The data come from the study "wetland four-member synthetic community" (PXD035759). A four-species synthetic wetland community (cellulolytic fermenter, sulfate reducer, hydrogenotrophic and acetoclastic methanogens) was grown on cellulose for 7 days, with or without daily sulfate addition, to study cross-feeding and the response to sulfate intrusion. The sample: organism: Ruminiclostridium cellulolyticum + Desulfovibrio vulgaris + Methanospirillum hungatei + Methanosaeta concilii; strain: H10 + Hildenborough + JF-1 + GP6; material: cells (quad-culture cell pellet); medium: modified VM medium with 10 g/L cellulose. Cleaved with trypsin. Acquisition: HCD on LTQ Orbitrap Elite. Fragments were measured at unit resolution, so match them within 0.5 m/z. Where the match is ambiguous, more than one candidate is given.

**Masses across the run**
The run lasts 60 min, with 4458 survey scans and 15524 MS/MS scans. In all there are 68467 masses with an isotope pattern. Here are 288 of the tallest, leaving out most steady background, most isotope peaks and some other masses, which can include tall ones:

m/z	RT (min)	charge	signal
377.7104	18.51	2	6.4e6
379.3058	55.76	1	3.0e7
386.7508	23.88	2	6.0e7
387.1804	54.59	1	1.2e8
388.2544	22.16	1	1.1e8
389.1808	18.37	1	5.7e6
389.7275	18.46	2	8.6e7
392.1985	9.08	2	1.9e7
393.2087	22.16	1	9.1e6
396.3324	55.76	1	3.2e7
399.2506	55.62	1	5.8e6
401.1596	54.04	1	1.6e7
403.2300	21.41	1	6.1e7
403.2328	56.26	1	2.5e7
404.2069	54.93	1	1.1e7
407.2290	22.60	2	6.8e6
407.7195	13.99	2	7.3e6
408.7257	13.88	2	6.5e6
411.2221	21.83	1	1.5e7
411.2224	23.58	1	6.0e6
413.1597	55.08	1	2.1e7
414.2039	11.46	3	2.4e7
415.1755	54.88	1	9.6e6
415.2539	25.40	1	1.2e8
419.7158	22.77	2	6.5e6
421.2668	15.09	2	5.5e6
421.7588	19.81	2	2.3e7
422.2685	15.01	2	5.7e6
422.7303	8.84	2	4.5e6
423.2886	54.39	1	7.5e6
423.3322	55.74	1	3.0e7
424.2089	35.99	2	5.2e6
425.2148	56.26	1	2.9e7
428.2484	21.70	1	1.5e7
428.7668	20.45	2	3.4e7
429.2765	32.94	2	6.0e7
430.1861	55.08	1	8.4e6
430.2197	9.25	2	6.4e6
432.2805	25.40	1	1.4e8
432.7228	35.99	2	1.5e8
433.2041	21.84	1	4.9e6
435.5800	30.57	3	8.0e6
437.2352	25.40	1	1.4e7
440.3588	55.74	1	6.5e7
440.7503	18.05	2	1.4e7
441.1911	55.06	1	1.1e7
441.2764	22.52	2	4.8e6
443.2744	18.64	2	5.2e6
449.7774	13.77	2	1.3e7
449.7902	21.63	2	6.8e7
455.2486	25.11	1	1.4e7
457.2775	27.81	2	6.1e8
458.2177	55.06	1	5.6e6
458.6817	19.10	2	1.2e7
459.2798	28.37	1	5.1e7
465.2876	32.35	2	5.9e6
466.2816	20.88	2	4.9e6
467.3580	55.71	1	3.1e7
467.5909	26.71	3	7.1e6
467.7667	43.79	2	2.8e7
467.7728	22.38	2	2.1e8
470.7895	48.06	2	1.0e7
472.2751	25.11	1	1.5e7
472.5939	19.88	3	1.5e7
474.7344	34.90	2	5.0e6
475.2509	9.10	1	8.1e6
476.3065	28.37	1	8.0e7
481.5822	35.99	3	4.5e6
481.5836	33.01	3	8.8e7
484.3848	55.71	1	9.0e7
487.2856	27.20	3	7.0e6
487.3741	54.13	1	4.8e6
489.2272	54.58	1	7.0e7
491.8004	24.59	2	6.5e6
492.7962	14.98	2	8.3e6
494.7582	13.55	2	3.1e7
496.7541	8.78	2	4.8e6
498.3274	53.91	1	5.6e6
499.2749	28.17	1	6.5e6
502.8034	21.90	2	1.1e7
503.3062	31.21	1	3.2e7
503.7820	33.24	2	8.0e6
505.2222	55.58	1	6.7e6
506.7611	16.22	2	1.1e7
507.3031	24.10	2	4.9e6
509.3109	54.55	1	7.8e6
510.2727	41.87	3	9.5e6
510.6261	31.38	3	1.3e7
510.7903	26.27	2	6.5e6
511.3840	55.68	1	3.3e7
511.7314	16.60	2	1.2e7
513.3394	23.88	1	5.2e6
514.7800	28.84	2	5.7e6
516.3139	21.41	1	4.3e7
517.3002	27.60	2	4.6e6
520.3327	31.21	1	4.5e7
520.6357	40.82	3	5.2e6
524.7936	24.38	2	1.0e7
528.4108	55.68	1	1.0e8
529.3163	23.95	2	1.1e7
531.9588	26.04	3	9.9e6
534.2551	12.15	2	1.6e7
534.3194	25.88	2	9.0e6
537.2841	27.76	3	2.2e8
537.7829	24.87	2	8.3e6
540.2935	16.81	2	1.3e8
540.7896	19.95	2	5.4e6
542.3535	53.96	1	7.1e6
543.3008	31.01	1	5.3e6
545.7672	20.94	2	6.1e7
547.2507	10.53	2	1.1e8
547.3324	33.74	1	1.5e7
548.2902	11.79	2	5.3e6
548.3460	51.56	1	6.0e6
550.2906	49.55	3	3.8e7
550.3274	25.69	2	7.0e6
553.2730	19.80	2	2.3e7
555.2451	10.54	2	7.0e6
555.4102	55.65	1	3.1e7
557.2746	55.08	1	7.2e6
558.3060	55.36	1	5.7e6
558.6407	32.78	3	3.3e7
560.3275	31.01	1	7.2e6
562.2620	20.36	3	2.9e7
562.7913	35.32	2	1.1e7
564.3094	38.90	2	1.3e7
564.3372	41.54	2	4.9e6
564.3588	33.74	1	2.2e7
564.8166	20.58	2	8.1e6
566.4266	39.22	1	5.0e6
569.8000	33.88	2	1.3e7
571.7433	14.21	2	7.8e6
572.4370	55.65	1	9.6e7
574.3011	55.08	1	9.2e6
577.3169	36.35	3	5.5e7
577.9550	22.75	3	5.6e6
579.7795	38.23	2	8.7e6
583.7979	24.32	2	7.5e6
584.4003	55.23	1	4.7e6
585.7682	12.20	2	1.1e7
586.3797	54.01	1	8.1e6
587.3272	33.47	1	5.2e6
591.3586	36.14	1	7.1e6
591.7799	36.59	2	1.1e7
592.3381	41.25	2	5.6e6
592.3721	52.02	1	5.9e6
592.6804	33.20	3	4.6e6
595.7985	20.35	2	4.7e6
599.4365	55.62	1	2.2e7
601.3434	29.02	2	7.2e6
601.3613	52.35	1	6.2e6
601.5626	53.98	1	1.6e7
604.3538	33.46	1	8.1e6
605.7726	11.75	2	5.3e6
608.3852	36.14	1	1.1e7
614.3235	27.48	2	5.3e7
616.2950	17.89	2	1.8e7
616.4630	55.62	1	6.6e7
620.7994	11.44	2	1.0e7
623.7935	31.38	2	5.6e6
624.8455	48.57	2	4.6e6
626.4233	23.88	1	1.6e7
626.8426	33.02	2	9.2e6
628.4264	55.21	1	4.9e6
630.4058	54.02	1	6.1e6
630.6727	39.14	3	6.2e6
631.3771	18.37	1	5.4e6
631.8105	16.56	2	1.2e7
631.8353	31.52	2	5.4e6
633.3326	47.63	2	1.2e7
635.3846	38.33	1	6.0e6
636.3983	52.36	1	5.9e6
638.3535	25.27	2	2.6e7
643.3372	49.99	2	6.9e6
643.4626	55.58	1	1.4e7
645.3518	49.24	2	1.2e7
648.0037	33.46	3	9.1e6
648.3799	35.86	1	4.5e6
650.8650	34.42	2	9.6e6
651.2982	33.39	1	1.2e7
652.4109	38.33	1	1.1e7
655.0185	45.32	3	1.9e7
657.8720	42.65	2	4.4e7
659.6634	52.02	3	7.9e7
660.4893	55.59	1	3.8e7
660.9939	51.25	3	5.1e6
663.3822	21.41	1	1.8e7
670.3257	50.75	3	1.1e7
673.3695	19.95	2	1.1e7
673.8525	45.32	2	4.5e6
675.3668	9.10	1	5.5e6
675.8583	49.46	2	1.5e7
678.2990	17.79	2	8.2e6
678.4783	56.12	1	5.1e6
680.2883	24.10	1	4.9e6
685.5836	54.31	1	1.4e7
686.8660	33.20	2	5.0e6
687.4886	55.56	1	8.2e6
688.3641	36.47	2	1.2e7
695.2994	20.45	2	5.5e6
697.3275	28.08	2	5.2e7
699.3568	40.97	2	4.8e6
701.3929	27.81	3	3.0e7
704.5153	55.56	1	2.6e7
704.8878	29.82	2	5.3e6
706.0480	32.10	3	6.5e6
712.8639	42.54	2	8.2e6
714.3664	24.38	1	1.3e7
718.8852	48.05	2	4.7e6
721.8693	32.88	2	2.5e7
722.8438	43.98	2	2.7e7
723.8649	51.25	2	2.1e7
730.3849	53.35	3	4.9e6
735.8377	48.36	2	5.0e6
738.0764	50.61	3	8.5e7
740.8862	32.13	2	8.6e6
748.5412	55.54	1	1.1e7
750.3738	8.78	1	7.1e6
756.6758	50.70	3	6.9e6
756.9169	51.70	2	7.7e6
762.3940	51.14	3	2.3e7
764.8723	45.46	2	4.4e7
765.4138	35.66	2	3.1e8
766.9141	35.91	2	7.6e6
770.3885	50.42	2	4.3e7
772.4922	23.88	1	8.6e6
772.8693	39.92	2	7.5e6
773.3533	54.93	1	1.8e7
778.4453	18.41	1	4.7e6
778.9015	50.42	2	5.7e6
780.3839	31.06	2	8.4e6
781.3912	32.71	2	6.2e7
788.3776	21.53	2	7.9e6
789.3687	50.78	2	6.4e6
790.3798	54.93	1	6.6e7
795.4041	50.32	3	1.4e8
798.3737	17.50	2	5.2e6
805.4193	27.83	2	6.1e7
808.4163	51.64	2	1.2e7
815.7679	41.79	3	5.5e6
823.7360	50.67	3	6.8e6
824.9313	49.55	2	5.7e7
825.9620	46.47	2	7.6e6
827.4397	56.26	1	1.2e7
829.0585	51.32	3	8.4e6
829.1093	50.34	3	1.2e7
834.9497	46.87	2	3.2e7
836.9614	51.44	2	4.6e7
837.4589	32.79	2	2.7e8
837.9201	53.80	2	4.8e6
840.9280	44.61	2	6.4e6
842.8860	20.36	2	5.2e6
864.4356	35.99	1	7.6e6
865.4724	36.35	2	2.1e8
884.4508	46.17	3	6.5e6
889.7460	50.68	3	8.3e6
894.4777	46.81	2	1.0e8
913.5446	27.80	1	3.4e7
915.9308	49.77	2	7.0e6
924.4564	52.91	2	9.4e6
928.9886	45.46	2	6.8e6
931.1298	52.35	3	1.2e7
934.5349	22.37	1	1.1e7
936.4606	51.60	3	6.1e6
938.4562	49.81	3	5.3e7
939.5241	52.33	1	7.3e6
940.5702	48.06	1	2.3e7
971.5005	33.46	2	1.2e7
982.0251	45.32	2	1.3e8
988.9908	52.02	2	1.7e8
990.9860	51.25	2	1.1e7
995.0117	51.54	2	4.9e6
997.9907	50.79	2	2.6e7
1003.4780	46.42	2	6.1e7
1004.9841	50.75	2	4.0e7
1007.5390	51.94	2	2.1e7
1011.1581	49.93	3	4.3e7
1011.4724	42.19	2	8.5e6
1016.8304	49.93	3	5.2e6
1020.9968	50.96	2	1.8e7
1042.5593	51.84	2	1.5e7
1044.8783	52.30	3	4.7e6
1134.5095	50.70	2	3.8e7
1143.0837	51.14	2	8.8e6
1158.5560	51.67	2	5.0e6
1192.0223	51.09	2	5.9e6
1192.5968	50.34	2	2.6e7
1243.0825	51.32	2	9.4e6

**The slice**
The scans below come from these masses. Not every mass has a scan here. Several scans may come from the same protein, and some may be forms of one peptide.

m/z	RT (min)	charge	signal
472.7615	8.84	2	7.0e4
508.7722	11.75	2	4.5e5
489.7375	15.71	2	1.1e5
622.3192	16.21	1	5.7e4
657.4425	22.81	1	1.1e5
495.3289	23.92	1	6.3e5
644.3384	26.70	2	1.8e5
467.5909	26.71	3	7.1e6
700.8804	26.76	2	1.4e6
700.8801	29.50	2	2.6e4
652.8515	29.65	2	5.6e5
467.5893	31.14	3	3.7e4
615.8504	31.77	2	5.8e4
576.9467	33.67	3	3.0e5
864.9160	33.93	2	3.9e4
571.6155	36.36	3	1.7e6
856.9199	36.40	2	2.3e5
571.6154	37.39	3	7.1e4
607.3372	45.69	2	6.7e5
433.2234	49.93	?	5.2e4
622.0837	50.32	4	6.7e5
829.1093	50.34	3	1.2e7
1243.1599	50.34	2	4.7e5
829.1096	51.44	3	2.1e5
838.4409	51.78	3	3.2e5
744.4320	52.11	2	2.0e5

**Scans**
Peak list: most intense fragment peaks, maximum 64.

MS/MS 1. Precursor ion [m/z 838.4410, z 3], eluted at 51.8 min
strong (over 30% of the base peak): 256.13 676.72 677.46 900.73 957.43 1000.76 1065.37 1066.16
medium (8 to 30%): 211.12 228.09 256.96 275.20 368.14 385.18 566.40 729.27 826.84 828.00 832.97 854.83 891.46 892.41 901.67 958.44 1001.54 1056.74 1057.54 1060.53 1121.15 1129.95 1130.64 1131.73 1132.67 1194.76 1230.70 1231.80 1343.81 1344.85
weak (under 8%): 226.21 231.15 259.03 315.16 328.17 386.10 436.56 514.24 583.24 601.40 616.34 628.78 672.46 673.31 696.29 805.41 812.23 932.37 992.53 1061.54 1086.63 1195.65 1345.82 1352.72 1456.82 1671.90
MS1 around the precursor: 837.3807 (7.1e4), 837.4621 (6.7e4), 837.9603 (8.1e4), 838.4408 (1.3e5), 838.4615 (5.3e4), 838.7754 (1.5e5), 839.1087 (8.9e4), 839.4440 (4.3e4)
Leading candidate: (fo)-NIEESLQNTLIVAQQTGEEIKK
Estimated probability: 80%
Marked peaks: y2 at 275.20, y9 at 1060.53, y10²⁺ at 566.40, y11 at 1230.70, y12 at 1343.81, y12²⁺ at 672.46, y13 at 1456.82, y13²⁺ at 729.27, y15 at 1671.90, y16²⁺ at 900.73, y17²⁺ at 957.43, y18²⁺ at 1000.76, y19²⁺ at 1065.37, y20²⁺ at 1129.95, b2 at 256.13, b3 at 385.18, b4 at 514.24, b5 at 601.40, y16-H2O²⁺ at 891.46, b3-NH3 at 368.14, b5-H2O at 583.24, b6-H2O at 696.29, a2 at 228.09, b3 13C at 386.10, y9 13C at 1061.54, y12 13C at 1344.85

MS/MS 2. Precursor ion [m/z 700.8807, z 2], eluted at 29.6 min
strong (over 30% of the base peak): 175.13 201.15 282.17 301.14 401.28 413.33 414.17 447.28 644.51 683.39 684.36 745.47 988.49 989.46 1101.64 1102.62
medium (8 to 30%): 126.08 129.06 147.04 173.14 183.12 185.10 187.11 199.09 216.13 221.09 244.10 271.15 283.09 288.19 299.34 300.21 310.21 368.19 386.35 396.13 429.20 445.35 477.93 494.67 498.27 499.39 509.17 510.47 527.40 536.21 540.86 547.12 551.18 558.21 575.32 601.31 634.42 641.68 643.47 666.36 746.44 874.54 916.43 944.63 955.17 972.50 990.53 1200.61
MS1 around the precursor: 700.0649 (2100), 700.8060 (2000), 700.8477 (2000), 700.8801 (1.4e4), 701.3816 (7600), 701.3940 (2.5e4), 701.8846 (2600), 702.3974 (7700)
Leading candidate: ISVLNEGIQHYK
Estimated probability: 99%
Marked peaks: y1 at 147.04, y2 at 310.21, y3 at 447.28, y4 at 575.32, y6 at 745.47, y7 at 874.54, y8 at 988.49, y9 at 1101.64, y10 at 1200.61, y11²⁺ at 644.51, b2 at 201.15, b3 at 300.21, b4 at 413.33, b5 at 527.40, y1-H2O at 129.06, b2-H2O at 183.12, b3-H2O at 282.17, a2 at 173.14, a5 at 499.39, y6 13C at 746.44, y8 13C at 989.46, y9 13C at 1102.62

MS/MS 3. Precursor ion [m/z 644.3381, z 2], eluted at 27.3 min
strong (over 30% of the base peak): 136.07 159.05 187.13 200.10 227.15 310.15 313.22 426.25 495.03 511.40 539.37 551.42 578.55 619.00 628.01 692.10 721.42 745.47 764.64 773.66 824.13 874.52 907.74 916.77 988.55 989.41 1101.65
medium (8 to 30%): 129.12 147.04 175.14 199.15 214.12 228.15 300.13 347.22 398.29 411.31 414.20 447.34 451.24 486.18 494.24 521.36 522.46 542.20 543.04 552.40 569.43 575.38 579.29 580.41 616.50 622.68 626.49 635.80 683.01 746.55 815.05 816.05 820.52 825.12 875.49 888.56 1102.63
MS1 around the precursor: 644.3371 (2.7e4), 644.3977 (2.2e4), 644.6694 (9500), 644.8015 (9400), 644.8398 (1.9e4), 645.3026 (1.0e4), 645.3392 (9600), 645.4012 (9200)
Against scan 2, the neutral mass is about 113.09 Da lighter. The peaks in common include that scan's y1, y2, y3, y4, y6, y7, y8 and y9. Moved by the same mass: that scan's b3 to 187.13 (b2 here), b4 to 300.13 (b3 here), b5 to 414.20 (b4 here).
Leading candidate: SVLNEGIQHYK
Estimated probability: 99%
Marked peaks: y1 at 147.04, y2 at 310.15, y3 at 447.34, y4 at 575.38, y6 at 745.47, y7 at 874.52, y8 at 988.55, y8²⁺ at 495.03, y9 at 1101.65, y9²⁺ at 551.42, b2 at 187.13, b3 at 300.13, b4 at 414.20, y1-H2O at 129.12, a2 at 159.05, Y immonium at 136.07, y6 13C at 746.55, y7 13C at 875.49, y8 13C at 989.41, y9 13C at 1102.63

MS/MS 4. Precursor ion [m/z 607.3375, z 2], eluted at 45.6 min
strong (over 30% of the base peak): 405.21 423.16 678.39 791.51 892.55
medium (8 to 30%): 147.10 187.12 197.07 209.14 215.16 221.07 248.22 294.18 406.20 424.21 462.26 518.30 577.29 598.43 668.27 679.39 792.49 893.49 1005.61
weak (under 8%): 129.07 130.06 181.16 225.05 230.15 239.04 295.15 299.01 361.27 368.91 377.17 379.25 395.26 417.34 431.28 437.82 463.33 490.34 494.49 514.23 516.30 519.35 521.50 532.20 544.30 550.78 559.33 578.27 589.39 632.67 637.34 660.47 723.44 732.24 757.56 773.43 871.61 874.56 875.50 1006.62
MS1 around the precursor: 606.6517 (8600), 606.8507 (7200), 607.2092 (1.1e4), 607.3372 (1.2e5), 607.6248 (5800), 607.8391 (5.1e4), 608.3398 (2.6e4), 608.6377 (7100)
Leading candidate: (pyro)-QPLTLTDTLTK
Estimated probability: 99%
Marked peaks: y1 at 147.10, y2 at 248.22, y3 at 361.27, y4 at 462.26, y5 at 577.29, y6 at 678.39, y7 at 791.51, y8 at 892.55, y9 at 1005.61, b2 at 209.14, b4 at 423.16, b6 at 637.34, y1-H2O at 129.07, y1-NH3 at 130.06, y2-H2O at 230.15, y5-H2O at 559.33, y6-H2O at 660.47, y7-H2O at 773.43, y8-H2O at 874.56, b4-H2O at 405.21, b5-H2O at 518.30, a2 at 181.16, a3 at 294.18, a4 at 395.26, precursor-H2O²⁺ at 598.43, b4 13C at 424.21, y4 13C at 463.33, y5 13C at 578.27, y6 13C at 679.39, y7 13C at 792.49, y8 13C at 893.49, y9 13C at 1006.62

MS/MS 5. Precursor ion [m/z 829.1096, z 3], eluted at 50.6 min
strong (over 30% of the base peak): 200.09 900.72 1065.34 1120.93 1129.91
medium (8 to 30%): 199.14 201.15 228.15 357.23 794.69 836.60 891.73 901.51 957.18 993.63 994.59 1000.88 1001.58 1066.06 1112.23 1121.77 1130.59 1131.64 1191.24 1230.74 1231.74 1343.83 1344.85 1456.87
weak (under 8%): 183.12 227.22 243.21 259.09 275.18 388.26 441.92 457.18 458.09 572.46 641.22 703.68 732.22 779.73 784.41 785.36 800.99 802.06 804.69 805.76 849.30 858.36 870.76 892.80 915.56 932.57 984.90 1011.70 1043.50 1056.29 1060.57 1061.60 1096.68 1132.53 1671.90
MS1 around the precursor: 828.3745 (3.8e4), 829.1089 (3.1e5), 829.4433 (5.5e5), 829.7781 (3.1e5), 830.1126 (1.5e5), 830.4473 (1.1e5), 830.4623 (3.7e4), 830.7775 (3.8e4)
Leading candidate: NIEESLQNTLIVAQQTGEEIKK
Estimated probability: 99%
Marked peaks: y2 at 275.18, y3 at 388.26, y8 at 932.57, y9 at 1060.57, y10 at 1131.64, y11 at 1230.74, y12 at 1343.83, y13 at 1456.87, y14²⁺ at 779.73, y15 at 1671.90, y15²⁺ at 836.60, y16²⁺ at 900.72, y17²⁺ at 957.18, y18²⁺ at 1000.88, y19²⁺ at 1065.34, y20²⁺ at 1129.91, b2 at 228.15, b3 at 357.23, y8-NH3 at 915.56, y9-NH3 at 1043.50, y19-H2O²⁺ at 1056.29, y20-H2O²⁺ at 1120.93, a2 at 200.09, a9 at 1001.58, y16-H2O²⁺ or b16²⁺ at 891.73, y9 13C at 1061.60, y10 13C at 1132.53, y11 13C at 1231.74, y12 13C at 1344.85

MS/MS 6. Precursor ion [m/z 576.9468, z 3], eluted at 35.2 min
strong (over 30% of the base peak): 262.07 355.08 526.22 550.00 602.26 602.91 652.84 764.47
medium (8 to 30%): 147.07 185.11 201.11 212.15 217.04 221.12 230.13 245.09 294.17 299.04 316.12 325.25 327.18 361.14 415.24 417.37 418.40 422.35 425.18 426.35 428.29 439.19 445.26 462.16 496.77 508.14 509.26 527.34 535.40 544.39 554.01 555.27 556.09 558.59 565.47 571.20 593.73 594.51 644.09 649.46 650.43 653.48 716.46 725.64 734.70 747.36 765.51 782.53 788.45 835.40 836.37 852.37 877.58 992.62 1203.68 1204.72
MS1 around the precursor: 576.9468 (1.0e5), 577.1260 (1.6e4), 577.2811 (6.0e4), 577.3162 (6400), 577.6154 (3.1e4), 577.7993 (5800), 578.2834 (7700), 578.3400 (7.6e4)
Leading candidate: M(ox)NYTPNDLDNIKFK
Estimated probability: 99%
Marked peaks: y1 at 147.07, y2 at 294.17, y3 at 422.35, y4 at 535.40, y5 at 649.46, y5²⁺ at 325.25, y6 at 764.47, y7 at 877.58, y7²⁺ at 439.19, y8 at 992.62, y8²⁺ at 496.77, y9²⁺ at 554.01, y10 at 1203.68, y10²⁺ at 602.26, y11²⁺ at 652.84, y12²⁺ at 734.70, b2 at 262.07, b3 at 425.18, b4 at 526.22, b7 at 852.37, b2-NH3 at 245.09, precursor-H2O³⁺ at 571.20, b4 13C at 527.34, y5 13C at 650.43, y6 13C at 765.51, y10 13C at 1204.72

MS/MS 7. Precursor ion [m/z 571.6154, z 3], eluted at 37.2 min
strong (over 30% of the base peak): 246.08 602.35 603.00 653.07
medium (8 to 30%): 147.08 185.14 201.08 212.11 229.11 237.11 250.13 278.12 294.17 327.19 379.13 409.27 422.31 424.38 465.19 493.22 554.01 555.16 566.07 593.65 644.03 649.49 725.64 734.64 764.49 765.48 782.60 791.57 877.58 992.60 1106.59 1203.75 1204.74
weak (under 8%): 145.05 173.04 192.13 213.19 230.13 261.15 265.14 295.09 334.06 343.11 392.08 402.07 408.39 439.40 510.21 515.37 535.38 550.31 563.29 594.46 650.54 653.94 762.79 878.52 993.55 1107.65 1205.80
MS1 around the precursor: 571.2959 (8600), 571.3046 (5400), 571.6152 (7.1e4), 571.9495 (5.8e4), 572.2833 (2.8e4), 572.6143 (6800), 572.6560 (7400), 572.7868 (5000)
Relative to scan 6, the neutral mass is about 15.99 Da lighter. Recurring here: scan 6's y7, y7²⁺, y8, y9²⁺, y10, y10²⁺, y11²⁺ and y12²⁺. Moved by the same mass: scan 6's b2 to 246.08, b3 to 409.27, b4 to 510.21.
Leading candidate: MNYTPNDLDNIKFK
Estimated probability: 99%
Marked peaks: y1 at 147.08, y2 at 294.17, y3 at 422.31, y4 at 535.38, y5 at 649.49, y6 at 764.49, y7 at 877.58, y7²⁺ at 439.40, y8 at 992.60, y9 at 1106.59, y9²⁺ at 554.01, y10 at 1203.75, y10²⁺ at 602.35, y11²⁺ at 653.07, y12²⁺ at 734.64, y13²⁺ at 791.57, b2 at 246.08, b3 at 409.27, b4 at 510.21, y11-H2O²⁺ at 644.03, y12-H2O²⁺ at 725.64, y13-H2O²⁺ at 782.60, b2-NH3 at 229.11, b3-NH3 at 392.08, b4-NH3 at 493.22, y5 13C at 650.54, y6 13C at 765.48, y7 13C at 878.52, y8 13C at 993.55, y9 13C at 1107.65, y10 13C at 1204.74

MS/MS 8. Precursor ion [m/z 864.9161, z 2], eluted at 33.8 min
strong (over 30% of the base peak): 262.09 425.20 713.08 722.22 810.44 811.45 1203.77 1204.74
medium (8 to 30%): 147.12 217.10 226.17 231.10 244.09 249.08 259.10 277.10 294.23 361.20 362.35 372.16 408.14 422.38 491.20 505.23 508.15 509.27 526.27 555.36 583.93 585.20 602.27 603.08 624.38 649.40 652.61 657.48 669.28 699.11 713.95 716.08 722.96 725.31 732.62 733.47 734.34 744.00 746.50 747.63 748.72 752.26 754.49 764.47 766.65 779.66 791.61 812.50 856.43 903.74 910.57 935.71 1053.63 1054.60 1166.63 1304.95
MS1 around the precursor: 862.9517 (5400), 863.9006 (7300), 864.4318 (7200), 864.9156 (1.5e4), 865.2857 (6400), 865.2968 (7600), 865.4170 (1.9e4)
Same neutral mass as scan 6, in a different charge state. Recurring here: scan 6's b3, b4, y1, y2, y3, y5, y6 and y10.
Leading candidate: M(ox)NYTPNDLDNIKFK
Estimated probability: 99%
Marked peaks: y1 at 147.12, y2 at 294.23, y3 at 422.38, y5 at 649.40, y6 at 764.47, y10 at 1203.77, y13²⁺ at 791.61, b2 at 262.09, b3 at 425.20, b4 at 526.27, y6-H2O at 746.50, b2-H2O at 244.09, b3-NH3 at 408.14, b4-H2O at 508.15, b4-NH3 at 509.27, y10 13C at 1204.74

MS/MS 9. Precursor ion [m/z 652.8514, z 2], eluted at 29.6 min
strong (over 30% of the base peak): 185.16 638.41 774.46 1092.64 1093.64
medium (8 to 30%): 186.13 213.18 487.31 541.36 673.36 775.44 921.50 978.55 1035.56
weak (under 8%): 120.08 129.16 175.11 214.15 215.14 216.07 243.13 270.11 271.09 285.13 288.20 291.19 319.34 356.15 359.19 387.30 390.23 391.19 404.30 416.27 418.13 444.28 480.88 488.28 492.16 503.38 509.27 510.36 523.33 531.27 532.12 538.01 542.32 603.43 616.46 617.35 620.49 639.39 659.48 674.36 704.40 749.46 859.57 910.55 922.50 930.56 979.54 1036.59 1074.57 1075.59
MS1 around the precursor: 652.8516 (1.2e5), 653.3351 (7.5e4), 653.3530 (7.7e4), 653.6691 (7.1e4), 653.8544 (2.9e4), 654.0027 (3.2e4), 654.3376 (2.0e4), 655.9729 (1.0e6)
Leading candidate: VIGGGFTGQ(deam)AGAIR
Estimated probability: 95%
Marked peaks: y1 at 175.11, y2 at 288.20, y3 at 359.19, y4 at 416.27, y5 at 487.31, y6 at 616.46, y7 at 673.36, y8 at 774.46, y9 at 921.50, y10 at 978.55, y11 at 1035.56, y12 at 1092.64, y13²⁺ at 603.43, b2 at 213.18, b3 at 270.11, b6 at 531.27, y12-H2O at 1074.57, a2 at 185.16, a6 at 503.38, F immonium at 120.08, y5 13C at 488.28, y7 13C at 674.36, y8 13C at 775.44, y9 13C at 922.50, y10 13C at 979.54, y11 13C at 1036.59, y12 13C at 1093.64

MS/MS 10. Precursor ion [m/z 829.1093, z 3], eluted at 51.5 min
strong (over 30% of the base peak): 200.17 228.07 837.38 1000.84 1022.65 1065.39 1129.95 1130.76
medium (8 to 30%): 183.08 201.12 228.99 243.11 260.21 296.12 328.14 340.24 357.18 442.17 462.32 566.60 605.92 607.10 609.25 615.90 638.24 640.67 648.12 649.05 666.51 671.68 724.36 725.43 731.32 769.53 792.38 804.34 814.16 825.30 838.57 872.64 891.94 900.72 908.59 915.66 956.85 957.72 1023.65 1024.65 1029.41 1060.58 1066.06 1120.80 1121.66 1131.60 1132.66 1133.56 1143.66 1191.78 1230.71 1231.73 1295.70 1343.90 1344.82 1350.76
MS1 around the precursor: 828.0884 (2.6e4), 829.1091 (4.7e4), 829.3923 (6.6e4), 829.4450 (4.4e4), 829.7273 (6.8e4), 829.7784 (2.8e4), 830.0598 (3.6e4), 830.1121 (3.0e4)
Same precursor as scan 5. The peaks in common include scan 5's b3, y9, y11, y12, y16²⁺, y18²⁺, y19²⁺ and y20²⁺.
Leading candidate: NIEESLQNTLIVAQQTGEEIKK
Estimated probability: 98%
Marked peaks: y7 at 804.34, y9 at 1060.58, y10²⁺ at 566.60, y11 at 1230.71, y11²⁺ at 615.90, y12 at 1343.90, y16²⁺ at 900.72, y18²⁺ at 1000.84, y19²⁺ at 1065.39, y20²⁺ at 1129.95, b2 at 228.07, b3 at 357.18, b9 at 1029.41, b3-NH3 at 340.24, a2 at 200.17, y12 13C at 1344.82

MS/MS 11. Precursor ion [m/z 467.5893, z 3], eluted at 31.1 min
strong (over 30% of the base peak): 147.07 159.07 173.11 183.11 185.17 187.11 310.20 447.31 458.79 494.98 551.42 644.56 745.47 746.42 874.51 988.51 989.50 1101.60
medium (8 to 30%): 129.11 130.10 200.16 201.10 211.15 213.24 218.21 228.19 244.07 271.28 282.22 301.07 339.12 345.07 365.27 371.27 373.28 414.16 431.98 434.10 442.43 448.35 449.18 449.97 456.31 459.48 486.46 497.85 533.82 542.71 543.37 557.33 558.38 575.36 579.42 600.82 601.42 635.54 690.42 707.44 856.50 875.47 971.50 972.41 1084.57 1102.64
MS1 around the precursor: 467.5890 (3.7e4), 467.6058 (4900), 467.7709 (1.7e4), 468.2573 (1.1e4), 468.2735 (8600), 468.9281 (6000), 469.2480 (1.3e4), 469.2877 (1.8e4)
The same neutral mass as scan 2, in a different charge state, but 2 min later. Recurring here: scan 2's y2, y3, y4, y6, y7, y8, y9 and y11²⁺.
Leading candidate: ISVLNEGIQHYK
Estimated probability: 99%
Marked peaks: y1 at 147.07, y2 at 310.20, y3 at 447.31, y4 at 575.36, y6 at 745.47, y6²⁺ at 373.28, y7 at 874.51, y8 at 988.51, y8²⁺ at 494.98, y9 at 1101.60, y9²⁺ at 551.42, y10²⁺ at 600.82, y11²⁺ at 644.56, b2 at 201.10, y1-H2O at 129.11, y4-H2O at 557.33, y7-H2O at 856.50, y8-NH3 at 971.50, y9-NH3 at 1084.57, y11-H2O²⁺ at 635.54, b2-H2O at 183.11, b3-H2O at 282.22, a2 at 173.11, y6 13C at 746.42, y7 13C at 875.47, y8 13C at 989.50, y9 13C at 1102.64

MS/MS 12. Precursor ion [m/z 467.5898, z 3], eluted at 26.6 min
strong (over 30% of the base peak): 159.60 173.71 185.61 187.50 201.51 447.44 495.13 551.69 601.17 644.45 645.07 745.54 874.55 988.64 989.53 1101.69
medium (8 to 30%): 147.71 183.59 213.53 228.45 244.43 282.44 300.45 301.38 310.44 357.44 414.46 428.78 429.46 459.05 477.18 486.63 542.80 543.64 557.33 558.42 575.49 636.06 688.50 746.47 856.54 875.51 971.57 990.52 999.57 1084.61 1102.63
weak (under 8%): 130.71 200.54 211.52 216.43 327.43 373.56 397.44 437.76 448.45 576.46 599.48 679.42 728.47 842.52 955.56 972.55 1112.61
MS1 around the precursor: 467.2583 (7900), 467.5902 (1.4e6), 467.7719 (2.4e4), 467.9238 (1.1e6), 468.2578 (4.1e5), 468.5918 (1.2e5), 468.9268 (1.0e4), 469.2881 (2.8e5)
The same neutral mass as scan 2, at another charge, but 3 min earlier. Shared peaks include scan 2's y2, y3, y4, y6, y7, y8, y9 and y11²⁺.
Leading candidate: ISVLNEGIQHYK
Estimated probability: 99%
Marked peaks: y2 at 310.44, y3 at 447.44, y4 at 575.49, y5 at 688.50, y6 at 745.54, y6²⁺ at 373.56, y7 at 874.55, y7²⁺ at 437.76, y8 at 988.64, y8²⁺ at 495.13, y9 at 1101.69, y9²⁺ at 551.69, y10²⁺ at 601.17, y11²⁺ at 644.45, b3 at 300.45, b7²⁺ at 357.44, y4-NH3 at 558.42, y6-NH3 at 728.47, y7-H2O at 856.54, y8-NH3 at 971.57, y3 13C at 448.45, y4 13C at 576.46, y6 13C at 746.47, y7 13C at 875.51, y8-NH3 13C at 972.55, y8 13C at 989.53, y9 13C at 1102.63

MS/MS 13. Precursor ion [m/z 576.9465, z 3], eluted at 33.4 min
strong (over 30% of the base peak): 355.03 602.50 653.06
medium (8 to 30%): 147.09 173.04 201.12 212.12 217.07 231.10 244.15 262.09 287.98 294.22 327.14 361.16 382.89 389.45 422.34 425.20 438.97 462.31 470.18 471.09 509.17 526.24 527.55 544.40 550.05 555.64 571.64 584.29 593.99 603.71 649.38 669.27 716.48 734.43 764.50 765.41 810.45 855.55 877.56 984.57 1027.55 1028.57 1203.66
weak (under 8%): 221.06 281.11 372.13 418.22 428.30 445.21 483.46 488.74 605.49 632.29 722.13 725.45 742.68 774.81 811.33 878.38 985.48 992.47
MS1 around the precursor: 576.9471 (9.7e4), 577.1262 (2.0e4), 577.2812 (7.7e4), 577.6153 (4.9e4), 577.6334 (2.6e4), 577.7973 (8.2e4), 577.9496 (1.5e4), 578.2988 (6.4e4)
Same neutral mass as scan 8, at another charge and at about the same time. Recurring here: that scan's b3, b4, y1, y2, y3, y5, y6 and y10.
Leading candidate: M(ox)NYTPNDLDNIKFK
Estimated probability: 99%
Marked peaks: y1 at 147.09, y2 at 294.22, y3 at 422.34, y5 at 649.38, y6 at 764.50, y6²⁺ at 382.89, y7 at 877.56, y8 at 992.47, y10 at 1203.66, y10²⁺ at 602.50, y11²⁺ at 653.06, y12²⁺ at 734.43, b2 at 262.09, b3 at 425.20, b4 at 526.24, b8²⁺ at 483.46, y12-H2O²⁺ at 725.45, b2-H2O at 244.15, b4-NH3 at 509.17, y6 13C at 765.41, y7 13C at 878.38

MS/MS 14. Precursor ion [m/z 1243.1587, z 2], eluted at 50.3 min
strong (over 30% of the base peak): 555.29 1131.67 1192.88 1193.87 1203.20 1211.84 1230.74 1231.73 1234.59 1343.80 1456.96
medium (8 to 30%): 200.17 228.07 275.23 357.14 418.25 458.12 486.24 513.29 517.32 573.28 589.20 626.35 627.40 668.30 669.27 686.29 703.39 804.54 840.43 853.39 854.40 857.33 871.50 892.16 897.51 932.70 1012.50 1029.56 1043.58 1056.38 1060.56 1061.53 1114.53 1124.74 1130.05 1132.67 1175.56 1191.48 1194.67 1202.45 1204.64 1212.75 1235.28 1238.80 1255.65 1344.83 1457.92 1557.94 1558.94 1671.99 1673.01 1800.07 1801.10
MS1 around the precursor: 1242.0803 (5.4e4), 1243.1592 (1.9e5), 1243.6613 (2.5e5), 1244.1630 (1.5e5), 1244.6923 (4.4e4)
The same neutral mass as scan 10, in a different charge state. The peaks in common include scan 10's b2, b3, b9, y7, y9, y11 and y12.
Leading candidate: NIEESLQNTLIVAQQTGEEIKK
Estimated probability: 99%
Marked peaks: y2 at 275.23, y4 at 517.32, y6 at 703.39, y7 at 804.54, y8 at 932.70, y9 at 1060.56, y10 at 1131.67, y11 at 1230.74, y12 at 1343.80, y13 at 1456.96, y14 at 1557.94, y15 at 1671.99, y16 at 1800.07, b2 at 228.07, b3 at 357.14, b4 at 486.24, b5 at 573.28, b6 at 686.29, b9 at 1029.56, b11 at 1255.65, y9-NH3 at 1043.58, b5-H2O at 555.29, b6-H2O at 668.30, b9-NH3 at 1012.50, b10-H2O at 1124.74, a2 at 200.17, a10 or y10-NH3 at 1114.53, precursor-H2O²⁺ at 1234.59, b6-H2O 13C at 669.27, y9 13C at 1061.53, y10 13C at 1132.67, y11 13C at 1231.73, y12 13C at 1344.83, y13 13C at 1457.92, y14 13C at 1558.94, y15 13C at 1673.01, y16 13C at 1801.10

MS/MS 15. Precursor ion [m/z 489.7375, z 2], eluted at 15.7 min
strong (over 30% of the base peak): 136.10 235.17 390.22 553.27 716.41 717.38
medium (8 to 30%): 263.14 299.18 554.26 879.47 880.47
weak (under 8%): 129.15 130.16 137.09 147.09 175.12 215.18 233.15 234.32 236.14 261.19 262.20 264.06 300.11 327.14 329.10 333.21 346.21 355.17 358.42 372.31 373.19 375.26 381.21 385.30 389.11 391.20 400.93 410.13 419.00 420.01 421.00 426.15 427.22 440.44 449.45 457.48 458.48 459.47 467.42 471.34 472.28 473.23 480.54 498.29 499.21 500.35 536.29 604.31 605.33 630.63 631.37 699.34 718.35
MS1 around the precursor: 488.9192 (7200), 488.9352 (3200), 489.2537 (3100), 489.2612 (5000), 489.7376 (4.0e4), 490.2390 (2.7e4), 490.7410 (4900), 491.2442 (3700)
Leading candidate: VYYYGTGR
Estimated probability: 90%
Marked peaks: y1 at 175.12, y3 at 333.21, y4 at 390.22, y5 at 553.27, y6 at 716.41, y7 at 879.47, b2 at 263.14, b3 at 426.15, y4-NH3 at 373.19, y5-NH3 at 536.29, y6-NH3 at 699.34, a2 at 235.17, Y immonium at 136.10, y4 13C at 391.20, y5 13C at 554.26, y6 13C at 717.38, y7 13C at 880.47

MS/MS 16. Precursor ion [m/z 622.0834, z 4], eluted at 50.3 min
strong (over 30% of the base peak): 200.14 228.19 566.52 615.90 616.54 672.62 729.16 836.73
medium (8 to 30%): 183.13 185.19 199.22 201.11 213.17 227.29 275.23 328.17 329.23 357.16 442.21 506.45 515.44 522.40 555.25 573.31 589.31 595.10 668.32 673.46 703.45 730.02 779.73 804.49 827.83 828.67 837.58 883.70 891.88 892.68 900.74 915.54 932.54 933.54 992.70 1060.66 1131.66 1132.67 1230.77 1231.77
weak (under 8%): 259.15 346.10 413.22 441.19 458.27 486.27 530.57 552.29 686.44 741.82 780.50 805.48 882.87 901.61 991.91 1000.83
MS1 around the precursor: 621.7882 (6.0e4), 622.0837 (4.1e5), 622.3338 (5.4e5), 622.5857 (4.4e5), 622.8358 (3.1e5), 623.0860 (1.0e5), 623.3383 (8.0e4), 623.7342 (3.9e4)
The same neutral mass as scan 10, at another charge. The peaks in common include that scan's b3, y7, y9, y10²⁺, y11, y11²⁺, y16²⁺ and y18²⁺.
Leading candidate: NIEESLQNTLIVAQQTGEEIKK
Estimated probability: 99%
Marked peaks: y2 at 275.23, y4²⁺ at 259.15, y6 at 703.45, y7 at 804.49, y8 at 932.54, y9 at 1060.66, y10 at 1131.66, y10²⁺ at 566.52, y11 at 1230.77, y11²⁺ at 615.90, y12²⁺ at 672.62, y13²⁺ at 729.16, y14²⁺ at 779.73, y15²⁺ at 836.73, y16²⁺ at 900.74, y18²⁺ at 1000.83, b2 at 228.19, b3 at 357.16, b4 at 486.27, b5 at 573.31, b9²⁺ at 515.44, y8-NH3 at 915.54, b5-H2O at 555.25, b6-H2O at 668.32, a2 at 200.14, a4 at 458.27, y7 13C at 805.48, y8 13C at 933.54, y10 13C at 1132.67, y11 13C at 1231.77

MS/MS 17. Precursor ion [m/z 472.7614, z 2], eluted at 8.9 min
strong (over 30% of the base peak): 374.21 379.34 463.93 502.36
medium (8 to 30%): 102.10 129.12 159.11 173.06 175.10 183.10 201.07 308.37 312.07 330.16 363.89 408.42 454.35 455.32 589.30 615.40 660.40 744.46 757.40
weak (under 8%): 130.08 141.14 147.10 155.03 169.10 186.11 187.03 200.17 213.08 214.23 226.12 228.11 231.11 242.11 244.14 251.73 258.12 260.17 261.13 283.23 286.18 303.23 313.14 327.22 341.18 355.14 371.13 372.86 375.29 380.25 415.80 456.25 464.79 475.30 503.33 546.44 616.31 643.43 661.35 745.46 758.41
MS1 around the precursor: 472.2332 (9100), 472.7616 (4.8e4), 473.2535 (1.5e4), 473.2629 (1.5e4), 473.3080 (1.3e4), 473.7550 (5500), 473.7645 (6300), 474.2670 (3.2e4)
Leading candidate: EAELKAQR
Estimated probability: 99%
Marked peaks: y1 at 175.10, y2 at 303.23, y3 at 374.21, y4 at 502.36, y5 at 615.40, y5²⁺ at 308.37, y6 at 744.46, y7²⁺ at 408.42, b2 at 201.07, b3 at 330.16, y6-H2O²⁺ at 363.89, b2-H2O at 183.10, b3-H2O at 312.07, a1 at 102.10, a2 at 173.06, precursor-H2O²⁺ at 463.93, y3 13C at 375.29, y4 13C at 503.33, y5 13C at 616.31, y6 13C at 745.46

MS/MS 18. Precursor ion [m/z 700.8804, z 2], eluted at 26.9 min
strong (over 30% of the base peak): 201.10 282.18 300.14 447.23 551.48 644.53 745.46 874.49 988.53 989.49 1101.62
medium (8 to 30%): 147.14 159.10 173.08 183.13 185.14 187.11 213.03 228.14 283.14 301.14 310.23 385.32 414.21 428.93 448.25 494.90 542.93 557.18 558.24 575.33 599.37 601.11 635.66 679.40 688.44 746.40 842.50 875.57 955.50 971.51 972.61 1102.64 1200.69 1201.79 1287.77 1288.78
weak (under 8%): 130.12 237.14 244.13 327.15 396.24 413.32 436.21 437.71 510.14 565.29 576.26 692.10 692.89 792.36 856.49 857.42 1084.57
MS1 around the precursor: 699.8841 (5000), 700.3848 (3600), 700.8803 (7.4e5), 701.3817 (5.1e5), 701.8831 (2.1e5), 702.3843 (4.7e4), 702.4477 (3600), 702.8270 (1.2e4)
The same neutral mass as scan 11, in a different charge state, but 4 min earlier. Recurring here: that scan's y6, y7, y8, y8²⁺, y9, y9²⁺, y10²⁺ and y11²⁺.
Leading candidate: ISVLNEGIQHYK
Estimated probability: 99%
Marked peaks: y1 at 147.14, y2 at 310.23, y3 at 447.23, y4 at 575.33, y5 at 688.44, y6 at 745.46, y7 at 874.49, y7²⁺ at 437.71, y8 at 988.53, y8²⁺ at 494.90, y9 at 1101.62, y9²⁺ at 551.48, y10 at 1200.69, y10²⁺ at 601.11, y11 at 1287.77, y11²⁺ at 644.53, b2 at 201.10, b3 at 300.14, b4 at 413.32, y1-NH3 at 130.12, y7-H2O at 856.49, y7-NH3 at 857.42, y7-H2O²⁺ at 428.93, y8-NH3 at 971.51, y9-NH3 at 1084.57, b2-H2O at 183.13, b3-H2O at 282.18, b4-NH3 at 396.24, a2 at 173.08, a4 at 385.32, precursor-H2O²⁺ at 692.10, y3 13C at 448.25, y4 13C at 576.26, y6 13C at 746.40, y7 13C at 875.57, y8-NH3 13C at 972.61, y8 13C at 989.49, y9 13C at 1102.64, y10 13C at 1201.79, y11 13C at 1288.78

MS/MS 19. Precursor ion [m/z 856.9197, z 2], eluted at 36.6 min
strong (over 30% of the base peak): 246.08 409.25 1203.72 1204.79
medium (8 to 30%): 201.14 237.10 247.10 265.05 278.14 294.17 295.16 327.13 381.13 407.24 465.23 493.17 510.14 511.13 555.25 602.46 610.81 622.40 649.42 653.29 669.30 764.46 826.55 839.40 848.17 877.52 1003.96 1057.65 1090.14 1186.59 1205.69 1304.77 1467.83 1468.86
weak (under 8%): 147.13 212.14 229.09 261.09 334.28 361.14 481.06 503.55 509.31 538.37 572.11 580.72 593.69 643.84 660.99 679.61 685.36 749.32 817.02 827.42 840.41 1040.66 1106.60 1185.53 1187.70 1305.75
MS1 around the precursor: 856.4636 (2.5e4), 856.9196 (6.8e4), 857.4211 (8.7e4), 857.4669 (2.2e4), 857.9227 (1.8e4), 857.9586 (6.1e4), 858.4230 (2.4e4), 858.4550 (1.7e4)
The same neutral mass as scan 7, in a different charge state. The peaks in common include that scan's y1, y2, y5, y6, y7, y9, y10 and y10²⁺.
Leading candidate: MNYTPNDLDNIKFK
Estimated probability: 99%
Marked peaks: y1 at 147.13, y2 at 294.17, y5 at 649.42, y6 at 764.46, y7 at 877.52, y9 at 1106.60, y10 at 1203.72, y10²⁺ at 602.46, y11 at 1304.77, y12 at 1467.83, b2 at 246.08, b3 at 409.25, b4 at 510.14, y10-H2O at 1185.53, y10-NH3 at 1186.59, y11-H2O²⁺ at 643.84, b2-NH3 at 229.09, b4-NH3 at 493.17, a3 at 381.13, precursor-H2O²⁺ at 848.17, y10-NH3 13C at 1187.70, y10 13C at 1204.79, y11 13C at 1305.75, y12 13C at 1468.86

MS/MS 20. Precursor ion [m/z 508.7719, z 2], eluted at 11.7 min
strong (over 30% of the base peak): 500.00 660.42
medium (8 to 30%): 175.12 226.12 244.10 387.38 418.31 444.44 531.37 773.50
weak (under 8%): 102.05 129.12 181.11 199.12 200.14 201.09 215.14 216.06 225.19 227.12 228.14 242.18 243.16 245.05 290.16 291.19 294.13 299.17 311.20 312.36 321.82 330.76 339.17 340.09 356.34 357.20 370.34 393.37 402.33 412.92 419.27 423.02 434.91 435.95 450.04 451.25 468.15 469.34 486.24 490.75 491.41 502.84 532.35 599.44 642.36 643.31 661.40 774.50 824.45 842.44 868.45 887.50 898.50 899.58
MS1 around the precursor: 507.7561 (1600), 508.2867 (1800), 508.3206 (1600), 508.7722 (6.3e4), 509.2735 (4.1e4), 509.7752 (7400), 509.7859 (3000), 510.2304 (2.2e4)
Leading candidate: ENIELKDR
Estimated probability: 99%
Marked peaks: y1 at 175.12, y2 at 290.16, y3 at 418.31, y4 at 531.37, y5 at 660.42, y5²⁺ at 330.76, y6 at 773.50, y6²⁺ at 387.38, y7²⁺ at 444.44, b2 at 244.10, b3 at 357.20, b4 at 486.24, y5-H2O at 642.36, b2-H2O at 226.12, b3-H2O at 339.17, b4-H2O at 468.15, a1 at 102.05, precursor-H2O²⁺ at 500.00, y3 13C at 419.27, y4 13C at 532.35, y5-H2O 13C at 643.31, y5 13C at 661.40, y6 13C at 774.50

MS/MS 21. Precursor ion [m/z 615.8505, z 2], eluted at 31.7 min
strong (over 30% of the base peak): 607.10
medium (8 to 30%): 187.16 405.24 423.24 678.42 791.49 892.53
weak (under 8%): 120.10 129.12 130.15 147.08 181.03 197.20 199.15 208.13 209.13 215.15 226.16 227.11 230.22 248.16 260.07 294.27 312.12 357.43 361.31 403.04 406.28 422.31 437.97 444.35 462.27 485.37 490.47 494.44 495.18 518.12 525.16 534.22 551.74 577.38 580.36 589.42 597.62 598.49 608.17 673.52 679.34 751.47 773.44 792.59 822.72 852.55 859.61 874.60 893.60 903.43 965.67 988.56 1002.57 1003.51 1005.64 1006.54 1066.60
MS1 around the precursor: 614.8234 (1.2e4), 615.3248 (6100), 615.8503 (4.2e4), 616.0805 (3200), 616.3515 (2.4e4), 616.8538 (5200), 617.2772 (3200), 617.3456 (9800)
Relative to scan 4, the neutral mass is about 17.03 Da heavier. Recurring here: that scan's y2, y3, y4, y5, y6, y7, y8 and y9. Moved by the same mass: that scan's b2 to 226.16.
Leading candidate: QPLTLTDTLTK
Estimated probability: 99%
Marked peaks: y1 at 147.08, y2 at 248.16, y3 at 361.31, y4 at 462.27, y5 at 577.38, y6 at 678.42, y7 at 791.49, y8 at 892.53, y9 at 1005.64, b2 at 226.16, y1-H2O at 129.12, y2-H2O at 230.22, y4-H2O at 444.35, y7-H2O at 773.44, y8-H2O at 874.60, y9-NH3 at 988.56, b2-H2O at 208.13, b4-H2O at 422.31, b4-NH3 at 423.24, b7-H2O at 751.47, b8-H2O at 852.55, b10-H2O at 1066.60, precursor-H2O²⁺ at 607.10, y6 13C at 679.34, y7 13C at 792.59, y8 13C at 893.60, y9 13C at 1006.54

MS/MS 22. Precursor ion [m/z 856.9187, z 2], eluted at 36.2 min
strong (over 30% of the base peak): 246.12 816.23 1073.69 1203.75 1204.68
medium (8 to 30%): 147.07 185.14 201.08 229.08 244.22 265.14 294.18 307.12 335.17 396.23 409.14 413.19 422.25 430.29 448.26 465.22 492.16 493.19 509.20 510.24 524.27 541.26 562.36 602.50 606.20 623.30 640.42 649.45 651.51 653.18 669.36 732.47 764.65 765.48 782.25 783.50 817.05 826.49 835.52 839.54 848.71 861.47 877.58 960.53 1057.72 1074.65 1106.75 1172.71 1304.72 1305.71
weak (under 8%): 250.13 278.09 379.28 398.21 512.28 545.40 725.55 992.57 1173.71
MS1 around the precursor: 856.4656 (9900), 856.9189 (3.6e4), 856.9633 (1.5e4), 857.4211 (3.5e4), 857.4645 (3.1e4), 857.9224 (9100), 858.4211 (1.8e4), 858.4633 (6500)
Same neutral mass as scan 7, at another charge. Recurring here: that scan's y2, y3, y5, y7, y8, y9, y10 and y10²⁺.
Leading candidate: MNYTPNDLDNIKFK
Estimated probability: 99%
Marked peaks: y1 at 147.07, y2 at 294.18, y3 at 422.25, y5 at 649.45, y7 at 877.58, y8 at 992.57, y9 at 1106.75, y10 at 1203.75, y10²⁺ at 602.50, y11 at 1304.72, b2 at 246.12, b3 at 409.14, b4 at 510.24, y12-H2O²⁺ at 725.55, b2-NH3 at 229.08, b4-H2O at 492.16, y10 13C at 1204.68, y11 13C at 1305.71

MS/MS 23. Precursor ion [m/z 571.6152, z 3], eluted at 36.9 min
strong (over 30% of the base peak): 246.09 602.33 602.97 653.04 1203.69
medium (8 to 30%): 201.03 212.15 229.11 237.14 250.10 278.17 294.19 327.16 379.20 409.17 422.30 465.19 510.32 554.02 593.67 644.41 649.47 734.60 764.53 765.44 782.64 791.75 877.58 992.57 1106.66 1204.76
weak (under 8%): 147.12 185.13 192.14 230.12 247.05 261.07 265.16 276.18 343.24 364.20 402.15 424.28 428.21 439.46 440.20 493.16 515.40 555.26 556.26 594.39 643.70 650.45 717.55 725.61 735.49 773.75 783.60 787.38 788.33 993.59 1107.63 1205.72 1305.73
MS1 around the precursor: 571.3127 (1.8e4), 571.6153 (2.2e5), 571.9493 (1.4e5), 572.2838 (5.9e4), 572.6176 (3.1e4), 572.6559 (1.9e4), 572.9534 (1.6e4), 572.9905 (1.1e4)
Same precursor as scan 7 and at about the same time. Recurring here: scan 7's y8, y9, y9²⁺, y10, y10²⁺, y11²⁺, y12²⁺ and y13²⁺.
Leading candidate: MNYTPNDLDNIKFK
Estimated probability: 99%
Marked peaks: y1 at 147.12, y2 at 294.19, y3 at 422.30, y5 at 649.47, y6 at 764.53, y7 at 877.58, y7²⁺ at 439.46, y8 at 992.57, y9 at 1106.66, y9²⁺ at 554.02, y10 at 1203.69, y10²⁺ at 602.33, y11²⁺ at 653.04, y12²⁺ at 734.60, y13²⁺ at 791.75, b2 at 246.09, b3 at 409.17, b4 at 510.32, y2-H2O at 276.18, y12-H2O²⁺ at 725.61, y13-H2O²⁺ at 782.64, b2-NH3 at 229.11, b4-NH3 at 493.16, y5 13C at 650.45, y8 13C at 993.59, y9 13C at 1107.63, y10 13C at 1204.76

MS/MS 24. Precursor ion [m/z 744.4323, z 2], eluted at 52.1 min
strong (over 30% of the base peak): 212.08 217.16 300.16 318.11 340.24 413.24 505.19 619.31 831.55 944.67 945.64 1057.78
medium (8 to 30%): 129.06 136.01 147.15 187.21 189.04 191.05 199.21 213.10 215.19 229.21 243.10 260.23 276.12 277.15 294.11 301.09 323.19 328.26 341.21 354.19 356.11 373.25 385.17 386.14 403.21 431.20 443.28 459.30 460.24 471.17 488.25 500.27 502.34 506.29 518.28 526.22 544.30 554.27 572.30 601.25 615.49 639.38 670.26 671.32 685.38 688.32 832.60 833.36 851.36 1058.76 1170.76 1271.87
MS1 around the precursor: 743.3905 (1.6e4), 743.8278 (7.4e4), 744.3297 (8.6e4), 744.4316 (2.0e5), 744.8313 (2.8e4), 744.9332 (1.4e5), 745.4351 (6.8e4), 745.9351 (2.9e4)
Leading candidate: SETLLLSQ(deam)LELLK
Estimated probability: 98%
Marked peaks: y1 at 147.15, y2 at 260.23, y3 at 373.25, y4 at 502.34, y5 at 615.49, y7 at 831.55, y8 at 944.67, y9 at 1057.78, y10 at 1170.76, y11 at 1271.87, b2 at 217.16, b3 at 318.11, b4 at 431.20, b5 at 544.30, y1-H2O at 129.06, b2-H2O at 199.21, b3-H2O at 300.16, b4-H2O at 413.24, b5-H2O at 526.22, b6-H2O at 639.38, a2 at 189.04, a4 at 403.21, y7 13C at 832.60, y8 13C at 945.64, y9 13C at 1058.76

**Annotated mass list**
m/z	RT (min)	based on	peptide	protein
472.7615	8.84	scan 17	EAELKAQR	DivIVA family protein (B8I757)
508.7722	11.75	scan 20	ENIELKDR	DivIVA family protein (B8I757)
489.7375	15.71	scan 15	VYYYGTGR	rpsI
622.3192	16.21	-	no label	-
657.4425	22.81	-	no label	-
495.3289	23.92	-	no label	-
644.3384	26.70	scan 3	SVLNEGIQHYK	DivIVA family protein (B8I757)
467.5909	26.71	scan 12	ISVLNEGIQHYK	DivIVA family protein (B8I757)
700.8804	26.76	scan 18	ISVLNEGIQHYK	DivIVA family protein (B8I757)
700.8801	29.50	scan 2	ISVLNEGIQHYK	DivIVA family protein (B8I757)
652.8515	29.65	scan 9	VIGGGFTGQ(deam)AGAIR	rpsI
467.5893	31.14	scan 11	ISVLNEGIQHYK	DivIVA family protein (B8I757)
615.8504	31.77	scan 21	QPLTLTDTLTK	rpsI
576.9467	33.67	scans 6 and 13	M(ox)NYTPNDLDNIKFK	DivIVA family protein (B8I757)
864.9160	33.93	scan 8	M(ox)NYTPNDLDNIKFK	DivIVA family protein (B8I757)
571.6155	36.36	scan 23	MNYTPNDLDNIKFK	DivIVA family protein (B8I757)
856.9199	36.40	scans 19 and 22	MNYTPNDLDNIKFK	DivIVA family protein (B8I757)
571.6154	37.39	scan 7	MNYTPNDLDNIKFK	DivIVA family protein (B8I757)
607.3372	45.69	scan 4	(pyro)-QPLTLTDTLTK	rpsI
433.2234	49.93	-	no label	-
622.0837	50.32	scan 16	NIEESLQNTLIVAQQTGEEIKK	DivIVA family protein (B8I757)
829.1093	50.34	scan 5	NIEESLQNTLIVAQQTGEEIKK	DivIVA family protein (B8I757)
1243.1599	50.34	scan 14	NIEESLQNTLIVAQQTGEEIKK	DivIVA family protein (B8I757)
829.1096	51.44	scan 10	NIEESLQNTLIVAQQTGEEIKK	DivIVA family protein (B8I757)
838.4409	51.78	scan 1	(fo)-NIEESLQNTLIVAQQTGEEIKK (uncertain)	DivIVA family protein (B8I757), if the peptide is right
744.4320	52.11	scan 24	SETLLLSQ(deam)LELLK	DivIVA family protein (B8I757)

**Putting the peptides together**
- Scans 2, 3, 5, 6, 7, 8, 10, 11, 12, 13, 14, 16, 17, 18, 19, 20, 22, 23 and 24: 7 peptides of DivIVA family protein (Ccel_0600, B8I757). These scans cover residues 1-14, 42-83, 95-102 and 132-144 of its 154 residues. Scan 1 may belong here too.
- Scans 4, 9, 15 and 21: 3 peptides of Small ribosomal subunit protein uS9 (rpsI, B8I816). These scans cover residues 4-11, 50-60 and 67-80 of its 130 residues.